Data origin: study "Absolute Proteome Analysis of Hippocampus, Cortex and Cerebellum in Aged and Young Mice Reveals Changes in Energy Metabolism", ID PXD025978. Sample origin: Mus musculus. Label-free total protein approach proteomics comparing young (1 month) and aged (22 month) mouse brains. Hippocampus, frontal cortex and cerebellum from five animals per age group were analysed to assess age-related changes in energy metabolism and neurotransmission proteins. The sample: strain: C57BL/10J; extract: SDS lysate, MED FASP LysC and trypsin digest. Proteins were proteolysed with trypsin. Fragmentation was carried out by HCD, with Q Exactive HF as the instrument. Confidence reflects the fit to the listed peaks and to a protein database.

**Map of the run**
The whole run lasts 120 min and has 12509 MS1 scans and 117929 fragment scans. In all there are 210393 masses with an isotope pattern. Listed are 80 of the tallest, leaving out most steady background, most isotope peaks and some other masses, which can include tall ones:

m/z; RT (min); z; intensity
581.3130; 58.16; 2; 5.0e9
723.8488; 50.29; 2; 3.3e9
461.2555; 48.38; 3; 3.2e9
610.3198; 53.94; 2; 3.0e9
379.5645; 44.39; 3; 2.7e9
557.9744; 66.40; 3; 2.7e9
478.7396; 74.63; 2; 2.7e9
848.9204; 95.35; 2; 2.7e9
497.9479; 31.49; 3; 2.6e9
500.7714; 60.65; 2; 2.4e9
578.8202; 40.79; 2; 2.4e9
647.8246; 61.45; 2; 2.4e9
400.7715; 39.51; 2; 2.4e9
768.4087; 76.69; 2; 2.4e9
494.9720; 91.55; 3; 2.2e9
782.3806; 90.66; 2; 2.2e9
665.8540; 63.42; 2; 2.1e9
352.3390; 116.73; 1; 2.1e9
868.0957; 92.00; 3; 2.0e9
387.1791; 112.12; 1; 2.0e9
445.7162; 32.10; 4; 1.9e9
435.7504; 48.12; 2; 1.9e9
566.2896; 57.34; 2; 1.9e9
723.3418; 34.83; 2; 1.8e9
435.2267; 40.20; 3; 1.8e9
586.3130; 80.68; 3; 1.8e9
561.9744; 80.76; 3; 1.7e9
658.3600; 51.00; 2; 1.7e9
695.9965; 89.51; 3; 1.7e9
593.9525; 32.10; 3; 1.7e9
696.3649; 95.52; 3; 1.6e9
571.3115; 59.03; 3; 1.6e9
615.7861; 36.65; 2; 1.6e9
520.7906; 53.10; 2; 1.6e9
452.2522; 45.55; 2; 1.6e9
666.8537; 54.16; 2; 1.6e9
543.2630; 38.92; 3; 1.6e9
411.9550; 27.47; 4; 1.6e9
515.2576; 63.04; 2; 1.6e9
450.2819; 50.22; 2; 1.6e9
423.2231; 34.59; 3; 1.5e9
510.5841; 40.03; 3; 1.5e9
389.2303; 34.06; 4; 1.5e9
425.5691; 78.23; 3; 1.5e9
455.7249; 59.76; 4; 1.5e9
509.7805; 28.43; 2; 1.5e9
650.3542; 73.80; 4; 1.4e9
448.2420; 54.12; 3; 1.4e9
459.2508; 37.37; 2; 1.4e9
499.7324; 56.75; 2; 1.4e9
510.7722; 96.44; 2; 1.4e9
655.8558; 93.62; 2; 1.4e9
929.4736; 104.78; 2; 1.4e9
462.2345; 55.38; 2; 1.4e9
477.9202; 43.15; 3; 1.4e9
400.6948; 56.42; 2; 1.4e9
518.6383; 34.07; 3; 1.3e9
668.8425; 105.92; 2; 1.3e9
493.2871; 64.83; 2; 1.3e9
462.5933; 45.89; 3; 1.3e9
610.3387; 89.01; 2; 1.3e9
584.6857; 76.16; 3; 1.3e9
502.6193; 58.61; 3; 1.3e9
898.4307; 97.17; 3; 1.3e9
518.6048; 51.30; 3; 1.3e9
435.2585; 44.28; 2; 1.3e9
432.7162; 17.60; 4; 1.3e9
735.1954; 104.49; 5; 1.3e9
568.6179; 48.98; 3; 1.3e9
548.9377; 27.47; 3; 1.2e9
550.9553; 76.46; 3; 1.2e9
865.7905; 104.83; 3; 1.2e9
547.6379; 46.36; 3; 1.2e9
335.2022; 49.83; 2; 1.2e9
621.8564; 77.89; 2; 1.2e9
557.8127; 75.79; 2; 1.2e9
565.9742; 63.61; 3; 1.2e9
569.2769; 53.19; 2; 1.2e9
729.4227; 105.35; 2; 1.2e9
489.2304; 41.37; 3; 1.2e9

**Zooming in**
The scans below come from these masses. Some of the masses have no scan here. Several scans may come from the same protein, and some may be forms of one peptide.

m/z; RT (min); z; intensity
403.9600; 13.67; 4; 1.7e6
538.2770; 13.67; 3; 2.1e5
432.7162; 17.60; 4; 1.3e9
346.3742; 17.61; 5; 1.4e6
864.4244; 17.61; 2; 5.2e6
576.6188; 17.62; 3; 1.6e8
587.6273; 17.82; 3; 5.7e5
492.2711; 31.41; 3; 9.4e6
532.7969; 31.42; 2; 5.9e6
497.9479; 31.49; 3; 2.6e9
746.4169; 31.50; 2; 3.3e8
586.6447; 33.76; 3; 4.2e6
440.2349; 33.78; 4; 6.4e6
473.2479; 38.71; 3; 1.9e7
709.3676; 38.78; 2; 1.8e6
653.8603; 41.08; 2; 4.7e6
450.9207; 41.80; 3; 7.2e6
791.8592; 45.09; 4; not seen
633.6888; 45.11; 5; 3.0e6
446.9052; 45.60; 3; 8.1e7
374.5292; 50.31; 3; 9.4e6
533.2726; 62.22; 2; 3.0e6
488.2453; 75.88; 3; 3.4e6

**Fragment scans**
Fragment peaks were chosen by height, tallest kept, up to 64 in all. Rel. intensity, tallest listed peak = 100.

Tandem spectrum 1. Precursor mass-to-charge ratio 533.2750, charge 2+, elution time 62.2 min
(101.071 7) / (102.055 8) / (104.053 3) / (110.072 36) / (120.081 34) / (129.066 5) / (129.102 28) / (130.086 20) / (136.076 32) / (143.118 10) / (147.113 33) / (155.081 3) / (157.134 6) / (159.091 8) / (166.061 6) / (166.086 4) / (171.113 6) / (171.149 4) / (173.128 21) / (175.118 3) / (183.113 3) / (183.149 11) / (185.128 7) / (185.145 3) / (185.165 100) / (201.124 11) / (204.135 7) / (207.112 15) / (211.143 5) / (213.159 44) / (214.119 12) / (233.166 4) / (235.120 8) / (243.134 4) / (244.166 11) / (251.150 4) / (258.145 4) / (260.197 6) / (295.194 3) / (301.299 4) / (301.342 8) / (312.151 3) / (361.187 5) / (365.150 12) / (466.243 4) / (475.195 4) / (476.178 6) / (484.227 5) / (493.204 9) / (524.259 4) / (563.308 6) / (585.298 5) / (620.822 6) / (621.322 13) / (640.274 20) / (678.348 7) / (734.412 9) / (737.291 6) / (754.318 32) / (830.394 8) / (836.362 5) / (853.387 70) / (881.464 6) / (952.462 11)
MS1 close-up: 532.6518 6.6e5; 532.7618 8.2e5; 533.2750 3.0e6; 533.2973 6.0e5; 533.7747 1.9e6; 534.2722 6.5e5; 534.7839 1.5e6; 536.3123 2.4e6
Sequence: LVVNFQCDK, 0.99
Source protein: Protein-glutamine gamma-glutamyltransferase 2 (Tgm2, P21981)
Annotation:
101.071,imm Q
120.081,imm F
129.102,y1-H2O
130.086,y1-NH3
147.113,y1
185.165,a2
213.159,b2
214.119,int(VN)
361.187,int(VNF)
365.150,y3
475.195,y4-H2O
476.178,y4-NH3
493.204,y4
640.274,y5
737.291,y6-NH3
754.318,y6
836.362,y7-NH3
853.387,y7
952.462,y8

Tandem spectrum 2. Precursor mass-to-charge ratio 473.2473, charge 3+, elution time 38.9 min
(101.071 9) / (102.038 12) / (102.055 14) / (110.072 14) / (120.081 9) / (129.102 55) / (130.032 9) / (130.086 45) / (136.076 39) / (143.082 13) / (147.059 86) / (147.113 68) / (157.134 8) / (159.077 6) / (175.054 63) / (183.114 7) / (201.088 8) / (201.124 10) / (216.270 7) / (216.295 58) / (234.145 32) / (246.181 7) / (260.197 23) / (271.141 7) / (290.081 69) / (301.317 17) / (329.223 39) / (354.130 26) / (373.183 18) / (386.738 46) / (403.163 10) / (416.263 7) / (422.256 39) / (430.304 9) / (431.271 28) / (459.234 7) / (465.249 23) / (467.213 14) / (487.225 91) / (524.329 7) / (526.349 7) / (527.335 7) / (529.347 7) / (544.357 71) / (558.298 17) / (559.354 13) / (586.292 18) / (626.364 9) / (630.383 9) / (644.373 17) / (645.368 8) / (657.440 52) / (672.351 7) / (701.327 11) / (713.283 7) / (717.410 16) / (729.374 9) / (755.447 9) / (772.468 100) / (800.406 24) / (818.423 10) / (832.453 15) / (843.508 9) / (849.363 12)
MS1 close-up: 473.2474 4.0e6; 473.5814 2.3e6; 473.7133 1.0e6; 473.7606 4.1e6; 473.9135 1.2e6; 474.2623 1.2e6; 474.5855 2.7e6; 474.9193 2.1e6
Sequence: RSENVDSAEAVLK, 0.99
Source protein: Contactin-associated protein-like 4 (Cntnap4, Q99P47)
Annotation:
102.055,imm E
129.102,y1-H2O
130.086,y1-NH3
147.113,y1
260.197,y2
373.183,b3
430.304,y4
459.234,a4
487.225,b4
558.298,a5
559.354,y5
586.292,b5
630.383,y6
701.327,b6
717.410,y7
832.453,y8

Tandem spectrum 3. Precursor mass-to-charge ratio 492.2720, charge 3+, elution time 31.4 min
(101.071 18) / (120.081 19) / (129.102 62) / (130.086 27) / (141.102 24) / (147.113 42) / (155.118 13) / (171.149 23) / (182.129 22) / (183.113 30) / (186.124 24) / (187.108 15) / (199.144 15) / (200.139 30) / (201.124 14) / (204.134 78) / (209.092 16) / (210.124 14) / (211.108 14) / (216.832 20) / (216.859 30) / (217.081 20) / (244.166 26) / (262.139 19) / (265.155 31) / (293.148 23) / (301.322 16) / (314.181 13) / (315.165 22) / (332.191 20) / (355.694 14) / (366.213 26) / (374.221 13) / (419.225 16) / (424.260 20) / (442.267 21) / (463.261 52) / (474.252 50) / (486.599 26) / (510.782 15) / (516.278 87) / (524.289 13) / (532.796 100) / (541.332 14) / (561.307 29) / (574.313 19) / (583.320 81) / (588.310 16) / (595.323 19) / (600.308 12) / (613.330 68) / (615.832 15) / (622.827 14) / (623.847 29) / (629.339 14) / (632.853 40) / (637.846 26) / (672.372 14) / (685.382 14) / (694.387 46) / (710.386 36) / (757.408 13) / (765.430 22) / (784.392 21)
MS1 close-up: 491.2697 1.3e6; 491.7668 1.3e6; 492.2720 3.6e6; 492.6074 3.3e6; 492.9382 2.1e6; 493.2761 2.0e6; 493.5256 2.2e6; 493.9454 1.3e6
Sequence: N(-nh3)IVTPRTPPPSQGK, 0.75
Source protein: Myelin basic protein (Mbp, P04370), if the peptide is right
Annotation:
101.071,imm Q
129.102,y1-H2O
130.086,y1-NH3
147.113,y1
183.113,a2
186.124,y2-H2O
187.108,y2-NH3
201.124,int(VT)
204.134,y2
211.108,b2
293.148,b3-NH3
314.181,y3-H2O
315.165,y3-NH3
332.191,y3
355.694,y7^2+
419.225,y4
486.599,precursor-NH3^3+
516.278,y5
532.796,y10^2+
574.313,y11-H2O^2+
583.320,y11^2+
595.323,y6-H2O
613.330,y6
623.847,y12-H2O^2+
632.853,y12^2+
710.386,y7
765.430,b7

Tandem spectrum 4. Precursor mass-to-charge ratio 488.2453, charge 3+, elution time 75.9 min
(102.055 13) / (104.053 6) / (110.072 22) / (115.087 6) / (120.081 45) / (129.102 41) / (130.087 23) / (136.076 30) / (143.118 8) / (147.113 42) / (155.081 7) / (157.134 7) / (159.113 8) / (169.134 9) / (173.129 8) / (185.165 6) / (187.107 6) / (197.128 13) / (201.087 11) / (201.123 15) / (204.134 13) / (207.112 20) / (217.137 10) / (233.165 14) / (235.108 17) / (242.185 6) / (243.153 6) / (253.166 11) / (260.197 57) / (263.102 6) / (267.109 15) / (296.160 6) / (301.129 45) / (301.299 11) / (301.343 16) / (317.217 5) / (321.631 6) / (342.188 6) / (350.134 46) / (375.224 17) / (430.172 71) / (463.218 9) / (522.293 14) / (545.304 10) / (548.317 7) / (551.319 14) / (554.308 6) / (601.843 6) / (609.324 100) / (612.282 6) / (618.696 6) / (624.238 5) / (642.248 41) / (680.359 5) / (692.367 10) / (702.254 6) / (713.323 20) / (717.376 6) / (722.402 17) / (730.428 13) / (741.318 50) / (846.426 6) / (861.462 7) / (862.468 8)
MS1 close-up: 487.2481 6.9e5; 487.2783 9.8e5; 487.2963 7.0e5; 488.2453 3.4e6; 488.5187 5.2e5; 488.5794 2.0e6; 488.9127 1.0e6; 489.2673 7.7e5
Sequence: YHEPDVISFDLK, 0.99
Source protein: Contactin-associated protein-like 4 (Cntnap4, Q99P47)
Annotation:
102.055,imm E
110.072,imm H
120.081,imm F
129.102,y1-H2O
130.087,y1-NH3
136.076,imm Y
147.113,y1
173.129,int(IS-CO)
201.123,int(IS)
207.112,int(SF-CO)
235.108,int(SF)
242.185,y2-H2O
260.197,y2
263.102,int(FD)
267.109,int(HE)
296.160,y5-H2O^2+
301.129,b2
321.631,b5^2+
350.134,int(SFD)
375.224,y3
430.172,b3
463.218,int(ISFD)
522.293,y4
609.324,y5
624.238,b5-H2O
642.248,b5
713.323,a6
722.402,y6
741.318,b6

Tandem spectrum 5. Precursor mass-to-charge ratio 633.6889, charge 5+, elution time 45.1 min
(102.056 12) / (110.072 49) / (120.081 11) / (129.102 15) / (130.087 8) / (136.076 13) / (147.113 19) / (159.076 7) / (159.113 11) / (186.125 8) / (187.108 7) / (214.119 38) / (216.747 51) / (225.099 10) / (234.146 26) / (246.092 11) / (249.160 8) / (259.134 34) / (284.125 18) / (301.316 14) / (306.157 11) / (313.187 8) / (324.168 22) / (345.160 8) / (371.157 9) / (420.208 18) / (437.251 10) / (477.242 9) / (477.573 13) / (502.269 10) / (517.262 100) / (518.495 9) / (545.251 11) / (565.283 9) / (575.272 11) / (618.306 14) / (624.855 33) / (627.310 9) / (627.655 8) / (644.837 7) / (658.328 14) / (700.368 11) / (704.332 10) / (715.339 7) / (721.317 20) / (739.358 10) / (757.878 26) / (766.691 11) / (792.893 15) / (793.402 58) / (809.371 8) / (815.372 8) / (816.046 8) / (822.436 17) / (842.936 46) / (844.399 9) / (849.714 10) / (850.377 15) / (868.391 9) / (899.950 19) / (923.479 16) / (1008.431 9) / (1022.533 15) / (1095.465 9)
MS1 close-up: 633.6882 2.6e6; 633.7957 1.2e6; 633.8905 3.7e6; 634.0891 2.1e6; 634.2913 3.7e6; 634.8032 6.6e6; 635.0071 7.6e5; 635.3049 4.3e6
Sequence: VSHITFAHEVGHNFGSPHDSGTECTPGESK, 0.90
Source protein: Disintegrin and metalloproteinase domain-containing protein 10 (Adam10, O35598)
Annotation:
102.056,imm E
110.072,imm H
120.081,imm F
129.102,y1-H2O
130.087,y1-NH3
147.113,y1
159.076,int(GT)
159.113,a2
187.108,b2
225.099,int(SH)
234.146,y2
259.134,y5^2+
284.125,int(PGE)
306.157,b3-H2O
324.168,b3
371.157,int(PGES)
420.208,y4
437.251,b4
477.242,b13^3+
477.573,b13^3+ 13C
517.262,y5
618.306,y6
658.328,b12^2+
721.317,y7
815.372,b23^3+
849.714,b24^3+
850.377,y8
1008.431,y10
1095.465,y11

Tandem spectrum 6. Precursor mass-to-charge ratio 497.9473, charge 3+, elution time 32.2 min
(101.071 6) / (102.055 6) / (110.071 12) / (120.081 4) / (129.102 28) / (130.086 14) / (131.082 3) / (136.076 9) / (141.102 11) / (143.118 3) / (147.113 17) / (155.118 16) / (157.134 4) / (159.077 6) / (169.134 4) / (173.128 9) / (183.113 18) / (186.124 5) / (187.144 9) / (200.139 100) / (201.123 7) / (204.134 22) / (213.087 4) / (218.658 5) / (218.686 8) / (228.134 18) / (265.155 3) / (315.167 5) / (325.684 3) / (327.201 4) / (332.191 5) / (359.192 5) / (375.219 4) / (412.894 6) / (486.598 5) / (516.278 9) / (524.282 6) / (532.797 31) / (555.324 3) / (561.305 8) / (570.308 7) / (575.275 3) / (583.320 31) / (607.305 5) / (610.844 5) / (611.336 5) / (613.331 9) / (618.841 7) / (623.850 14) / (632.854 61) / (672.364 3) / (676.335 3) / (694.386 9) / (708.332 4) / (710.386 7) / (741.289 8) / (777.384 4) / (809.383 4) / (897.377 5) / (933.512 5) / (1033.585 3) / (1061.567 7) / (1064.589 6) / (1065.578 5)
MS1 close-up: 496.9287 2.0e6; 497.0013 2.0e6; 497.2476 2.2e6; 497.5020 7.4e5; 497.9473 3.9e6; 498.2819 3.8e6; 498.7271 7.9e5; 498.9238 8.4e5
Sequence: NIVTPRTPPPSQGK, 0.99
Source protein: Myelin basic protein (Mbp, P04370)
Annotation:
101.071,imm Q
129.102,y1-H2O
130.086,y1-NH3
147.113,y1
173.128,int(VT-CO)
183.113,int(VT-H2O)
186.124,y2-H2O
200.139,a2
201.123,int(VT)
204.134,y2
228.134,b2
315.167,y3-NH3
327.201,b3
332.191,y3
516.278,y5
524.282,y10-NH3^2+
532.797,y10^2+
583.320,y11^2+
613.331,y6
623.850,y12-H2O^2+
632.854,y12^2+
710.386,y7
1064.589,y10

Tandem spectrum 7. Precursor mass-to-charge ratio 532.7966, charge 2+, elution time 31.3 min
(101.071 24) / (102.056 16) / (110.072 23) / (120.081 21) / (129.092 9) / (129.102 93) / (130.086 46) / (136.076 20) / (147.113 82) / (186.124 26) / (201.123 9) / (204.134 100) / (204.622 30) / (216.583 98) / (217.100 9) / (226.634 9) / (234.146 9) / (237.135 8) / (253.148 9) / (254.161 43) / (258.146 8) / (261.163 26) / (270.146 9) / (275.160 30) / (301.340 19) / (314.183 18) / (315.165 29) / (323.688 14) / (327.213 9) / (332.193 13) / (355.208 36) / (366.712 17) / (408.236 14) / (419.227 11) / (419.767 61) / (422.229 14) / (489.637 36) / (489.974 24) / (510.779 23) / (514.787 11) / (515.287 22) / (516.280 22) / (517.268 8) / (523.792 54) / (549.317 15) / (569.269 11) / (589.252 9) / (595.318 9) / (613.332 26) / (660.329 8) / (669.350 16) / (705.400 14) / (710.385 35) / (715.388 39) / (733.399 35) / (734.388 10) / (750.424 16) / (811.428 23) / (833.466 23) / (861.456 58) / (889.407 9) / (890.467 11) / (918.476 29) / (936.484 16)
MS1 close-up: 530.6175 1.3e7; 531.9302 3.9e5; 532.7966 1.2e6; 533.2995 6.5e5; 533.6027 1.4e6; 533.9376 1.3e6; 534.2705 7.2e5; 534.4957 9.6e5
Relative to scan 6, this peptide measures about 427.24 Da lighter. Shared peaks include that scan's y1, y2, y3, y5, y6 and y7.
Sequence: PRTPPPSQGK, 0.99
Source protein: Myelin basic protein (Mbp, P04370)
Annotation:
101.071,imm Q
129.102,y1-H2O
130.086,y1-NH3
147.113,y1
186.124,y2-H2O
204.134,y2
237.135,b2-NH3
254.161,b2
275.160,b5^2+
314.183,y3-H2O
315.165,y3-NH3
323.688,b6^2+
327.213,a3
332.193,y3
355.208,b3
419.227,y4
422.229,b8-H2O^2+
516.280,y5
523.792,precursor-H2O^2+
549.317,b5
595.318,y6-H2O
613.332,y6
705.400,a7
710.385,y7
715.388,b7-H2O
733.399,b7
811.428,y8
833.466,a8
861.456,b8
918.476,b9

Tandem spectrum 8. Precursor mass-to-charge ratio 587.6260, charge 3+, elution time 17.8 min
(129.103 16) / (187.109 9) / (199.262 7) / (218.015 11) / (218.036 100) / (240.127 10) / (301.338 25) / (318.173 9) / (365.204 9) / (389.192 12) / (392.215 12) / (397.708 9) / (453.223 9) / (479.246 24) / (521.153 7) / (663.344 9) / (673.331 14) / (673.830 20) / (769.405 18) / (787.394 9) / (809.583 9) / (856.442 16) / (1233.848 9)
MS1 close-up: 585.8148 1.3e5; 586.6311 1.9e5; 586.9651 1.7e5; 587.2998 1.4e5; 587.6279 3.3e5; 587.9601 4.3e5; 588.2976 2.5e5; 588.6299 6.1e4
Sequence: ARHNPSNQSYTLSGTK, 0.90
Source protein: Glutaryl-CoA dehydrogenase, mitochondrial (Gcdh, Q60759)
Annotation:
129.103,y1-H2O
240.127,b4^2+
365.204,b3
389.192,b7^2+
392.215,y4
453.223,b8^2+
479.246,b4
769.405,y7
856.442,y8

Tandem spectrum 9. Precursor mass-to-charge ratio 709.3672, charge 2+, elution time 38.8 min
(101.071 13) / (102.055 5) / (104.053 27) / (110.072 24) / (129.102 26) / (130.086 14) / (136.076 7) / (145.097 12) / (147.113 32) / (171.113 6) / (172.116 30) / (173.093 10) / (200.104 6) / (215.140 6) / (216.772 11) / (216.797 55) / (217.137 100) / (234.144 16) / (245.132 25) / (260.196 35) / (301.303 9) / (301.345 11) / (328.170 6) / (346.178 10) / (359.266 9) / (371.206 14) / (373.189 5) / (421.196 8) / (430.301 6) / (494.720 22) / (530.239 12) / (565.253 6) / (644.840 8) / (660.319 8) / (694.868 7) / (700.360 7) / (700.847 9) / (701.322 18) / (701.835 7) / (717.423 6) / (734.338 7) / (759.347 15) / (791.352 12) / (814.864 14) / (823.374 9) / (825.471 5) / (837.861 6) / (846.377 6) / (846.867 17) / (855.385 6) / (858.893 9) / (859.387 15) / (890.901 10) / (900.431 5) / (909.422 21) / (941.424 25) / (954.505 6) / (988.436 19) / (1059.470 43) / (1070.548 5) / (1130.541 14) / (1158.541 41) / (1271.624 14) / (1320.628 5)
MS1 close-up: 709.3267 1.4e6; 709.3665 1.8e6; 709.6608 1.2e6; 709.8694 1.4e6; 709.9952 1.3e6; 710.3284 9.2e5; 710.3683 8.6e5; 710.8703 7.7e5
The same neutral mass as scan 2, in a different charge state and at about the same time. Recurring here: scan 2's b6, y1, y2 and y4.
Sequence: RSENVDSAEAVLK, 0.99
Source protein: Contactin-associated protein-like 4 (Cntnap4, Q99P47)
Annotation:
102.055,imm E
129.102,y1-H2O
130.086,y1-NH3
147.113,y1
260.196,y2
359.266,y3
421.196,b8-H2O^2+
430.301,y4
494.720,b9^2+
530.239,b10^2+
700.360,precursor-H2O^2+
701.322,b6
859.387,b8
988.436,b9
1059.470,b10
1130.541,a11
1158.541,b11
1271.624,b12
Probably co-isolated: MLTAQDM(ox)SYDEARNLHSK (3+, m/z 709.33): y2 234.144, b2 245.132, b3 346.178, y3 371.206, y7 825.471, y8 954.505

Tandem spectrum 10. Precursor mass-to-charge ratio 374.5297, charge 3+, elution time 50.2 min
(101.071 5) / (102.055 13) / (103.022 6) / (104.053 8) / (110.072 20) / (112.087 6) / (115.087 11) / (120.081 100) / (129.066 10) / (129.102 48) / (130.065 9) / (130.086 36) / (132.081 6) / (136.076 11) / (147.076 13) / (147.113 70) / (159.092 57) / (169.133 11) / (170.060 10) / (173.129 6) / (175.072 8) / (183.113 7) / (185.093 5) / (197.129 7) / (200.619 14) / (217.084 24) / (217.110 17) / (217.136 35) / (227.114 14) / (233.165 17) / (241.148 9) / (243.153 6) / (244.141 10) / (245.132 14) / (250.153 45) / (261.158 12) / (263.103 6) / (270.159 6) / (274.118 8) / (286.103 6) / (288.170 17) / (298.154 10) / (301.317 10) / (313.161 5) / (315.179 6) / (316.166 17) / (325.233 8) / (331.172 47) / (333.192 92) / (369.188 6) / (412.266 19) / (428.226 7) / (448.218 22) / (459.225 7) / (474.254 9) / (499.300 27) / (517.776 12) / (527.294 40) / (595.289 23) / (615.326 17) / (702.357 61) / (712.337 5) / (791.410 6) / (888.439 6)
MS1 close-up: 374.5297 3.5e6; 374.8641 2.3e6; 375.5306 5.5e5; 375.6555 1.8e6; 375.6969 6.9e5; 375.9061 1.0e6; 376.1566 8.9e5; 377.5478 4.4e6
Sequence: SSRPVFDWK, 0.99
Source protein: Glutaryl-CoA dehydrogenase, mitochondrial (Gcdh, Q60759)
Annotation:
112.087,imm R-NH3
120.081,imm F
129.102,y1-H2O
130.086,y1-NH3
147.076,a2
147.113,y1
159.092,imm W
169.133,int(PV-CO)
175.072,b2
197.129,int(PV)
244.141,int(SR)
263.103,int(FD)
313.161,b3-H2O
316.166,y2-NH3
331.172,b3
333.192,y2
428.226,b4
448.218,y3
459.225,int(PVFD)
474.254,y7^2+
499.300,a5
517.776,y8^2+
527.294,b5
595.289,y4
791.410,y6

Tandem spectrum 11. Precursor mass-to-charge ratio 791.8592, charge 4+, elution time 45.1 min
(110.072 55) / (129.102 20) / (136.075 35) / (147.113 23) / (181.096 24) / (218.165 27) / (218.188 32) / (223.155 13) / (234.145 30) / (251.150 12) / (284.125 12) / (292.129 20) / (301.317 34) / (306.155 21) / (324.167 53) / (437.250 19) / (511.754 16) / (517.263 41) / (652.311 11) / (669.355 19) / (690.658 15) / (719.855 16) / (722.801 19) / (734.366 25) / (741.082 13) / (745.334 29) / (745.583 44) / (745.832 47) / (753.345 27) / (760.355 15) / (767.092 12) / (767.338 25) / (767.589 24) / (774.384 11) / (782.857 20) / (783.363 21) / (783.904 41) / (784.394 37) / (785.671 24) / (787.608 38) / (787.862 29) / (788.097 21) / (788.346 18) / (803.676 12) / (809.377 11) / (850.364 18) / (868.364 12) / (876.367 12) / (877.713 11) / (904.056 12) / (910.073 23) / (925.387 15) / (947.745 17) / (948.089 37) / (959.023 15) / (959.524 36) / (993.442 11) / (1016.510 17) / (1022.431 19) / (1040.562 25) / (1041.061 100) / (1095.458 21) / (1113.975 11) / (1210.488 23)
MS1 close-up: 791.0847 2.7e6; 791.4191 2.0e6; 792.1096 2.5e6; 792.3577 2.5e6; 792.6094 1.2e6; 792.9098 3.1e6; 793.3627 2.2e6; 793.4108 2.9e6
The same neutral mass as scan 5, in a different charge state and at about the same time. Shared peaks include that scan's b3, b4, y1, y2, y5, y8 and y11.
Sequence: VSHITFAHEVGHNFGSPHDSGTECTPGESK, 0.99
Source protein: Disintegrin and metalloproteinase domain-containing protein 10 (Adam10, O35598)
Annotation:
110.072,imm H
129.102,y1-H2O
147.113,y1
234.145,y2
284.125,int(PGE)
292.129,int(FGS)
306.155,b3-H2O
324.167,b3
437.250,b4
511.754,b9^2+
517.263,y5
652.311,b18^3+
690.658,b19^3+
722.801,y14^2+
745.334,y28^4+
745.583,y28^4+ 13C
745.832,y28^4+ 13C2
767.092,y29^4+
767.338,y29^4+ 13C
767.589,y29^4+ 13C2
787.608,precursor-NH3^4+
787.862,precursor-NH3^4+ 13C
803.676,y23^3+
850.364,y8
868.364,y17^2+
876.367,y25^3+
910.073,y26^3+
925.387,y18^2+
947.745,y27^3+
993.442,y28^3+
1022.431,y20^2+
1095.458,y11
1210.488,y12

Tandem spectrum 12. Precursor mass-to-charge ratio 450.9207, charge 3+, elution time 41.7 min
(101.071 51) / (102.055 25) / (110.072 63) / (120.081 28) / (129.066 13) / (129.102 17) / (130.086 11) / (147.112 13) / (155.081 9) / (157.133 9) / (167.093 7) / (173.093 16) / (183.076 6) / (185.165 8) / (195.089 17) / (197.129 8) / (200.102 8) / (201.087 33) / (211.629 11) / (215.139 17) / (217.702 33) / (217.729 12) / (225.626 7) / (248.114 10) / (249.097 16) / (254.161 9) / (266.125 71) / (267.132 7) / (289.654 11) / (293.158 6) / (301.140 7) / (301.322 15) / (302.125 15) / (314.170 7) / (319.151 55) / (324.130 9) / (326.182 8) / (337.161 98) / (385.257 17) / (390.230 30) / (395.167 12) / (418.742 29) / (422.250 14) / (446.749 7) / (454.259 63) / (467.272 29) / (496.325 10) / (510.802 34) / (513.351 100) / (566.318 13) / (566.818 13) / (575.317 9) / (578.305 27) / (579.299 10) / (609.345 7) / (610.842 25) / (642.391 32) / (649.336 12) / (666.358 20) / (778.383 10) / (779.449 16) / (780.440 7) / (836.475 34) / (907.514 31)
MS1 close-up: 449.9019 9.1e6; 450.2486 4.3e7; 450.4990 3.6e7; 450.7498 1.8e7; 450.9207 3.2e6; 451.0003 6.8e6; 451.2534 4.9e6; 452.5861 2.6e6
Sequence: TTLLQQLMKM(ox)K, 0.60; alternatively TTLLQQLM(ox)KMK, 0.10; alternatively TLTLQQLMKM(ox)K, 0.05
Source protein: Leucine-rich repeat serine/threonine-protein kinase 2 (Lrrk2, Q5S006), if the peptide is right
Annotation (top candidate):
101.071,imm Q
129.102,y1-H2O
130.086,y1-NH3
147.112,y1
211.629,y3^2+
422.250,y3
566.318,y9-NH3^2+
566.818,y9-NH3^2+ 13C
649.336,y5-NH3
666.358,y5
Probably co-isolated: HQALQAEIAGHEPRIK (4+, m/z 450.25): b2 266.125, b3 337.161, y4 513.351, b5 578.305, y5 642.391, b7 778.383, y6 779.449, y7 836.475, y8 907.514

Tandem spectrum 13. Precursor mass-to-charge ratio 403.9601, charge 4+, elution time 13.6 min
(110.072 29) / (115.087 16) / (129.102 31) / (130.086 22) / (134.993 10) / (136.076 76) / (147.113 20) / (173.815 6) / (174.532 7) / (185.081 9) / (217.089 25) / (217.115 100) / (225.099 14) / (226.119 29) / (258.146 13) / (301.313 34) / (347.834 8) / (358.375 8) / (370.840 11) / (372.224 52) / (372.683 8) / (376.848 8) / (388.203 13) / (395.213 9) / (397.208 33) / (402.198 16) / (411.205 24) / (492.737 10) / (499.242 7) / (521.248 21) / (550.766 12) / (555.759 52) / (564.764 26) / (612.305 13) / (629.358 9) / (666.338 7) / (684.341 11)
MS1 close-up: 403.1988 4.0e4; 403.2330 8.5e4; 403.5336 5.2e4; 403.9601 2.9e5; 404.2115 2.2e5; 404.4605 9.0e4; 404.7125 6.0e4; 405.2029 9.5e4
Sequence: SHTRTTHYGSLPQK, 0.99
Source protein: Myelin basic protein (Mbp, P04370)
Annotation:
110.072,imm H
129.102,y1-H2O
130.086,y1-NH3
136.076,imm Y
147.113,y1
225.099,b2
226.119,int(PQ)
258.146,y2-NH3
347.834,b9^3+
372.224,y3
376.848,b10^3+
388.203,y7-NH3^2+
395.213,int(HTR)
402.198,b7-H2O^2+
411.205,b7^2+
492.737,b8^2+
521.248,b9^2+
555.759,b10-H2O^2+
564.764,b10^2+
612.305,b11-H2O^2+
629.358,y6
666.338,b6-H2O
684.341,b6

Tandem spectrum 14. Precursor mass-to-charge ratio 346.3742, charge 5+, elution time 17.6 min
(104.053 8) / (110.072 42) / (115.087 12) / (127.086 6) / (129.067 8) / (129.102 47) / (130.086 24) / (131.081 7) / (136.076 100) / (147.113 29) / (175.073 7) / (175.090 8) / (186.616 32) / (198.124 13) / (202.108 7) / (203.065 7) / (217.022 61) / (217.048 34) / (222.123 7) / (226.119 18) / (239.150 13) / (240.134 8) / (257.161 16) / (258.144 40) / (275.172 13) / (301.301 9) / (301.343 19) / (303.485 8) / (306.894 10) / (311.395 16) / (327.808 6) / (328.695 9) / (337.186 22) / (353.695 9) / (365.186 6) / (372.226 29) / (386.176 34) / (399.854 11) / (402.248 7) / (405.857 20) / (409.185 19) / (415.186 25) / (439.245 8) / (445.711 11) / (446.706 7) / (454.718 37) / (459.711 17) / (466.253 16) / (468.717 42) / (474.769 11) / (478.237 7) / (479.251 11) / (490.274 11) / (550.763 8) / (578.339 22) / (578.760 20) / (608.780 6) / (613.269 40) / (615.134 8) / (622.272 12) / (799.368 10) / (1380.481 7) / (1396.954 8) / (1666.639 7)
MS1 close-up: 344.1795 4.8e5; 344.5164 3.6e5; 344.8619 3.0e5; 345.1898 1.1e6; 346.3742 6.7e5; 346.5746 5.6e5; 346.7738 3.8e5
Compared with scan 13, this peptide measures about 115.02 Da heavier. The peaks in common include scan 13's y1 and y3. Shifted by that mass, divided by the ion's charge: that scan's b6 to 799.368 (b7 here), b7^2+ to 468.717 (b8^2+ here), b9^2+ to 578.760 (b10^2+ here), b9^3+ to 386.176 (b10^3+ here), b10^2+ to 622.272 (b11^2+ here).
Sequence: DSHTRTTHYGSLPQK, 0.99
Source protein: Myelin basic protein (Mbp, P04370)
Annotation:
110.072,imm H
129.102,y1-H2O
130.086,y1-NH3
136.076,imm Y
147.113,y1
175.073,a2
186.616,y3^2+
198.124,int(PQ-CO)
203.065,b2
226.119,int(PQ)
257.161,y2-H2O
258.144,y2-NH3
275.172,y2
372.226,y3
386.176,b10^3+
415.186,b11^3+
459.711,b8-H2O^2+
468.717,b8^2+
578.760,b10^2+
613.269,b11-H2O^2+
622.272,b11^2+
799.368,b7

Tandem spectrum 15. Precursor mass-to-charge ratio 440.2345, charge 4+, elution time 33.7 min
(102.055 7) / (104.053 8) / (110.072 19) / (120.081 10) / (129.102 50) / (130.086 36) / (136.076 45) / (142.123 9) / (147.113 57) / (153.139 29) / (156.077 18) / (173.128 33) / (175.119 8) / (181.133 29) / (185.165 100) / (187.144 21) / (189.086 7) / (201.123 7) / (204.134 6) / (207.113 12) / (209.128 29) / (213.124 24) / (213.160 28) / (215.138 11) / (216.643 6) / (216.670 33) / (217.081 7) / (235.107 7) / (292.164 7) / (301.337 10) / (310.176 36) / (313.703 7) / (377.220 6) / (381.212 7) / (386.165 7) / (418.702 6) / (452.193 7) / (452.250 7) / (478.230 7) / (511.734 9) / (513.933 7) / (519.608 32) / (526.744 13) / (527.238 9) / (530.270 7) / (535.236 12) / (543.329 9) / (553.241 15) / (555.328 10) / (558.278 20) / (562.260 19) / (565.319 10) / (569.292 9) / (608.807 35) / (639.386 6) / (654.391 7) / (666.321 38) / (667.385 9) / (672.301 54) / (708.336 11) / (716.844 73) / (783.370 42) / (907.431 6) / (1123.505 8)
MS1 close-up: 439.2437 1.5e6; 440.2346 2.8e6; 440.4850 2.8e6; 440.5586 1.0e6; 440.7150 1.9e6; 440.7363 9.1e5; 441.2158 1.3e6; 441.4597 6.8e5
Sequence: IVITDTGRPHSEAAYK, 0.99
Source protein: Contactin-associated protein-like 4 (Cntnap4, Q99P47)
Annotation:
102.055,imm E
110.072,imm H
129.102,y1-H2O
130.086,y1-NH3
136.076,imm Y
147.113,y1
185.165,a2
187.144,int(IT-CO)
189.086,int(TD-CO)
207.113,int(AY-CO)
213.160,b2
215.138,int(IT)
217.081,int(TD)
235.107,int(AY)
292.164,y2-H2O
310.176,y2
381.212,y3
452.250,y4
478.230,y13^3+
558.278,y10^2+
608.807,y11^2+
666.321,y12^2+
708.336,y13-NH3^2+
716.844,y13^2+

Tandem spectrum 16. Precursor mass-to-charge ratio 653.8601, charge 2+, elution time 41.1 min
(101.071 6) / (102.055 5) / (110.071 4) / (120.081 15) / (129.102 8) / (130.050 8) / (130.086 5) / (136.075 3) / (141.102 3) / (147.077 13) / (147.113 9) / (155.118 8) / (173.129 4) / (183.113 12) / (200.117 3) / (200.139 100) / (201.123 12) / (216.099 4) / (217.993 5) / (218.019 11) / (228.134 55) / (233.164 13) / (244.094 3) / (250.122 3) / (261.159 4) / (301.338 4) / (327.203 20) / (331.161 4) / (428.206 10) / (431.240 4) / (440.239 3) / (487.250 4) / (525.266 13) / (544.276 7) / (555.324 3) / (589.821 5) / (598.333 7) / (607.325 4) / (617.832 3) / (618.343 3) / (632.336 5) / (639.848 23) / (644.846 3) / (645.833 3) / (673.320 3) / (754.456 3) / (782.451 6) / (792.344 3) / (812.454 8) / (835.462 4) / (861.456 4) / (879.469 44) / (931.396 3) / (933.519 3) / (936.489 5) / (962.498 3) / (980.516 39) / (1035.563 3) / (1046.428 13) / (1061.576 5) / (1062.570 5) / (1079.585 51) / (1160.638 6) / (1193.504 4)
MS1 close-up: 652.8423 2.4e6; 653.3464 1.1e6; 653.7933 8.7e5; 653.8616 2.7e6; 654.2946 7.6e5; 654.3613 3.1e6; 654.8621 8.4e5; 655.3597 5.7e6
Compared with scan 6, the neutral mass is about 185.11 Da lighter. Shared peaks include scan 6's b2 and b3. Moved by the same mass, divided by the ion's charge: scan 6's y3 to 147.077 (y1 here), y5 to 331.161 (y3 here), y7 to 525.266 (y5 here), y10 to 879.469 (y8 here), y10^2+ to 440.239 (y8^2+ here).
Sequence: NIVTPRTPPPSQ, 0.99
Source protein: Myelin basic protein (Mbp, P04370)
Annotation:
101.071,imm Q
130.050,y1-NH3
147.077,y1
173.129,int(VT-CO)
183.113,int(VT-H2O)
200.139,a2
201.123,int(VT)
216.099,y2-H2O
228.134,b2
327.203,b3
331.161,y3
440.239,y8^2+
525.266,y5
754.456,a7
782.451,b7
861.456,y8-H2O
879.469,y8
962.498,y9-H2O
980.516,y9
1061.576,y10-H2O
1079.585,y10
1160.638,b11

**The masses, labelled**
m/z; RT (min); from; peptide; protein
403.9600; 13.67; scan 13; SHTRTTHYGSLPQK; Mbp
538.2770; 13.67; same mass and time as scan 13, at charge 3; SHTRTTHYGSLPQK; Mbp
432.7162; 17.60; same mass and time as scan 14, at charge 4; DSHTRTTHYGSLPQK; Mbp
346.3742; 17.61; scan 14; DSHTRTTHYGSLPQK; Mbp
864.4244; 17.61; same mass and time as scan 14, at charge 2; DSHTRTTHYGSLPQK; Mbp
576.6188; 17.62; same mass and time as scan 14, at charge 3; DSHTRTTHYGSLPQK; Mbp
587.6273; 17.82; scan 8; ARHNPSNQSYTLSGTK; Gcdh
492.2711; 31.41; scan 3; N(-nh3)IVTPRTPPPSQGK (uncertain); Mbp, if the peptide is right
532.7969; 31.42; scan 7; PRTPPPSQGK; Mbp
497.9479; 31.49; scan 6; NIVTPRTPPPSQGK; Mbp
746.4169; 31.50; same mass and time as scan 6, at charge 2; NIVTPRTPPPSQGK; Mbp
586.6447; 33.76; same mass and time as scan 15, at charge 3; IVITDTGRPHSEAAYK; Cntnap4
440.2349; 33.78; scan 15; IVITDTGRPHSEAAYK; Cntnap4
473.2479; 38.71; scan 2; RSENVDSAEAVLK; Cntnap4
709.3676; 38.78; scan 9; RSENVDSAEAVLK; Cntnap4
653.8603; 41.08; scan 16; NIVTPRTPPPSQ; Mbp
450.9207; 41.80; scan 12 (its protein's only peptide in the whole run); TTLLQQLMKM(ox)K (uncertain); Lrrk2, if the peptide is right (rests on one peptide)
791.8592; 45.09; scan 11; VSHITFAHEVGHNFGSPHDSGTECTPGESK; Adam10
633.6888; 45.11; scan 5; VSHITFAHEVGHNFGSPHDSGTECTPGESK; Adam10
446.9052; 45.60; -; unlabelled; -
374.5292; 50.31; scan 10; SSRPVFDWK; Gcdh
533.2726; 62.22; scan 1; LVVNFQCDK; Tgm2
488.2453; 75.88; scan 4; YHEPDVISFDLK; Cntnap4

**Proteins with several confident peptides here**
- Scans 2, 4, 9 and 15: 3 peptides of Contactin-associated protein-like 4 (Cntnap4, Q99P47). These scans cover residues 766-781, 1087-1098 and 1280-1292 of its 1310 residues.
- Scans 6, 7, 13, 14 and 16: 5 peptides of Myelin basic protein (Mbp, P04370). These scans cover residues 191-205 and 223-236 of its 250 residues. Scan 3 may belong here too.
- Scans 8 and 10: 2 peptides of Glutaryl-CoA dehydrogenase, mitochondrial (Gcdh, Q60759). These scans cover residues 43-51 and 195-210 of its 438 residues.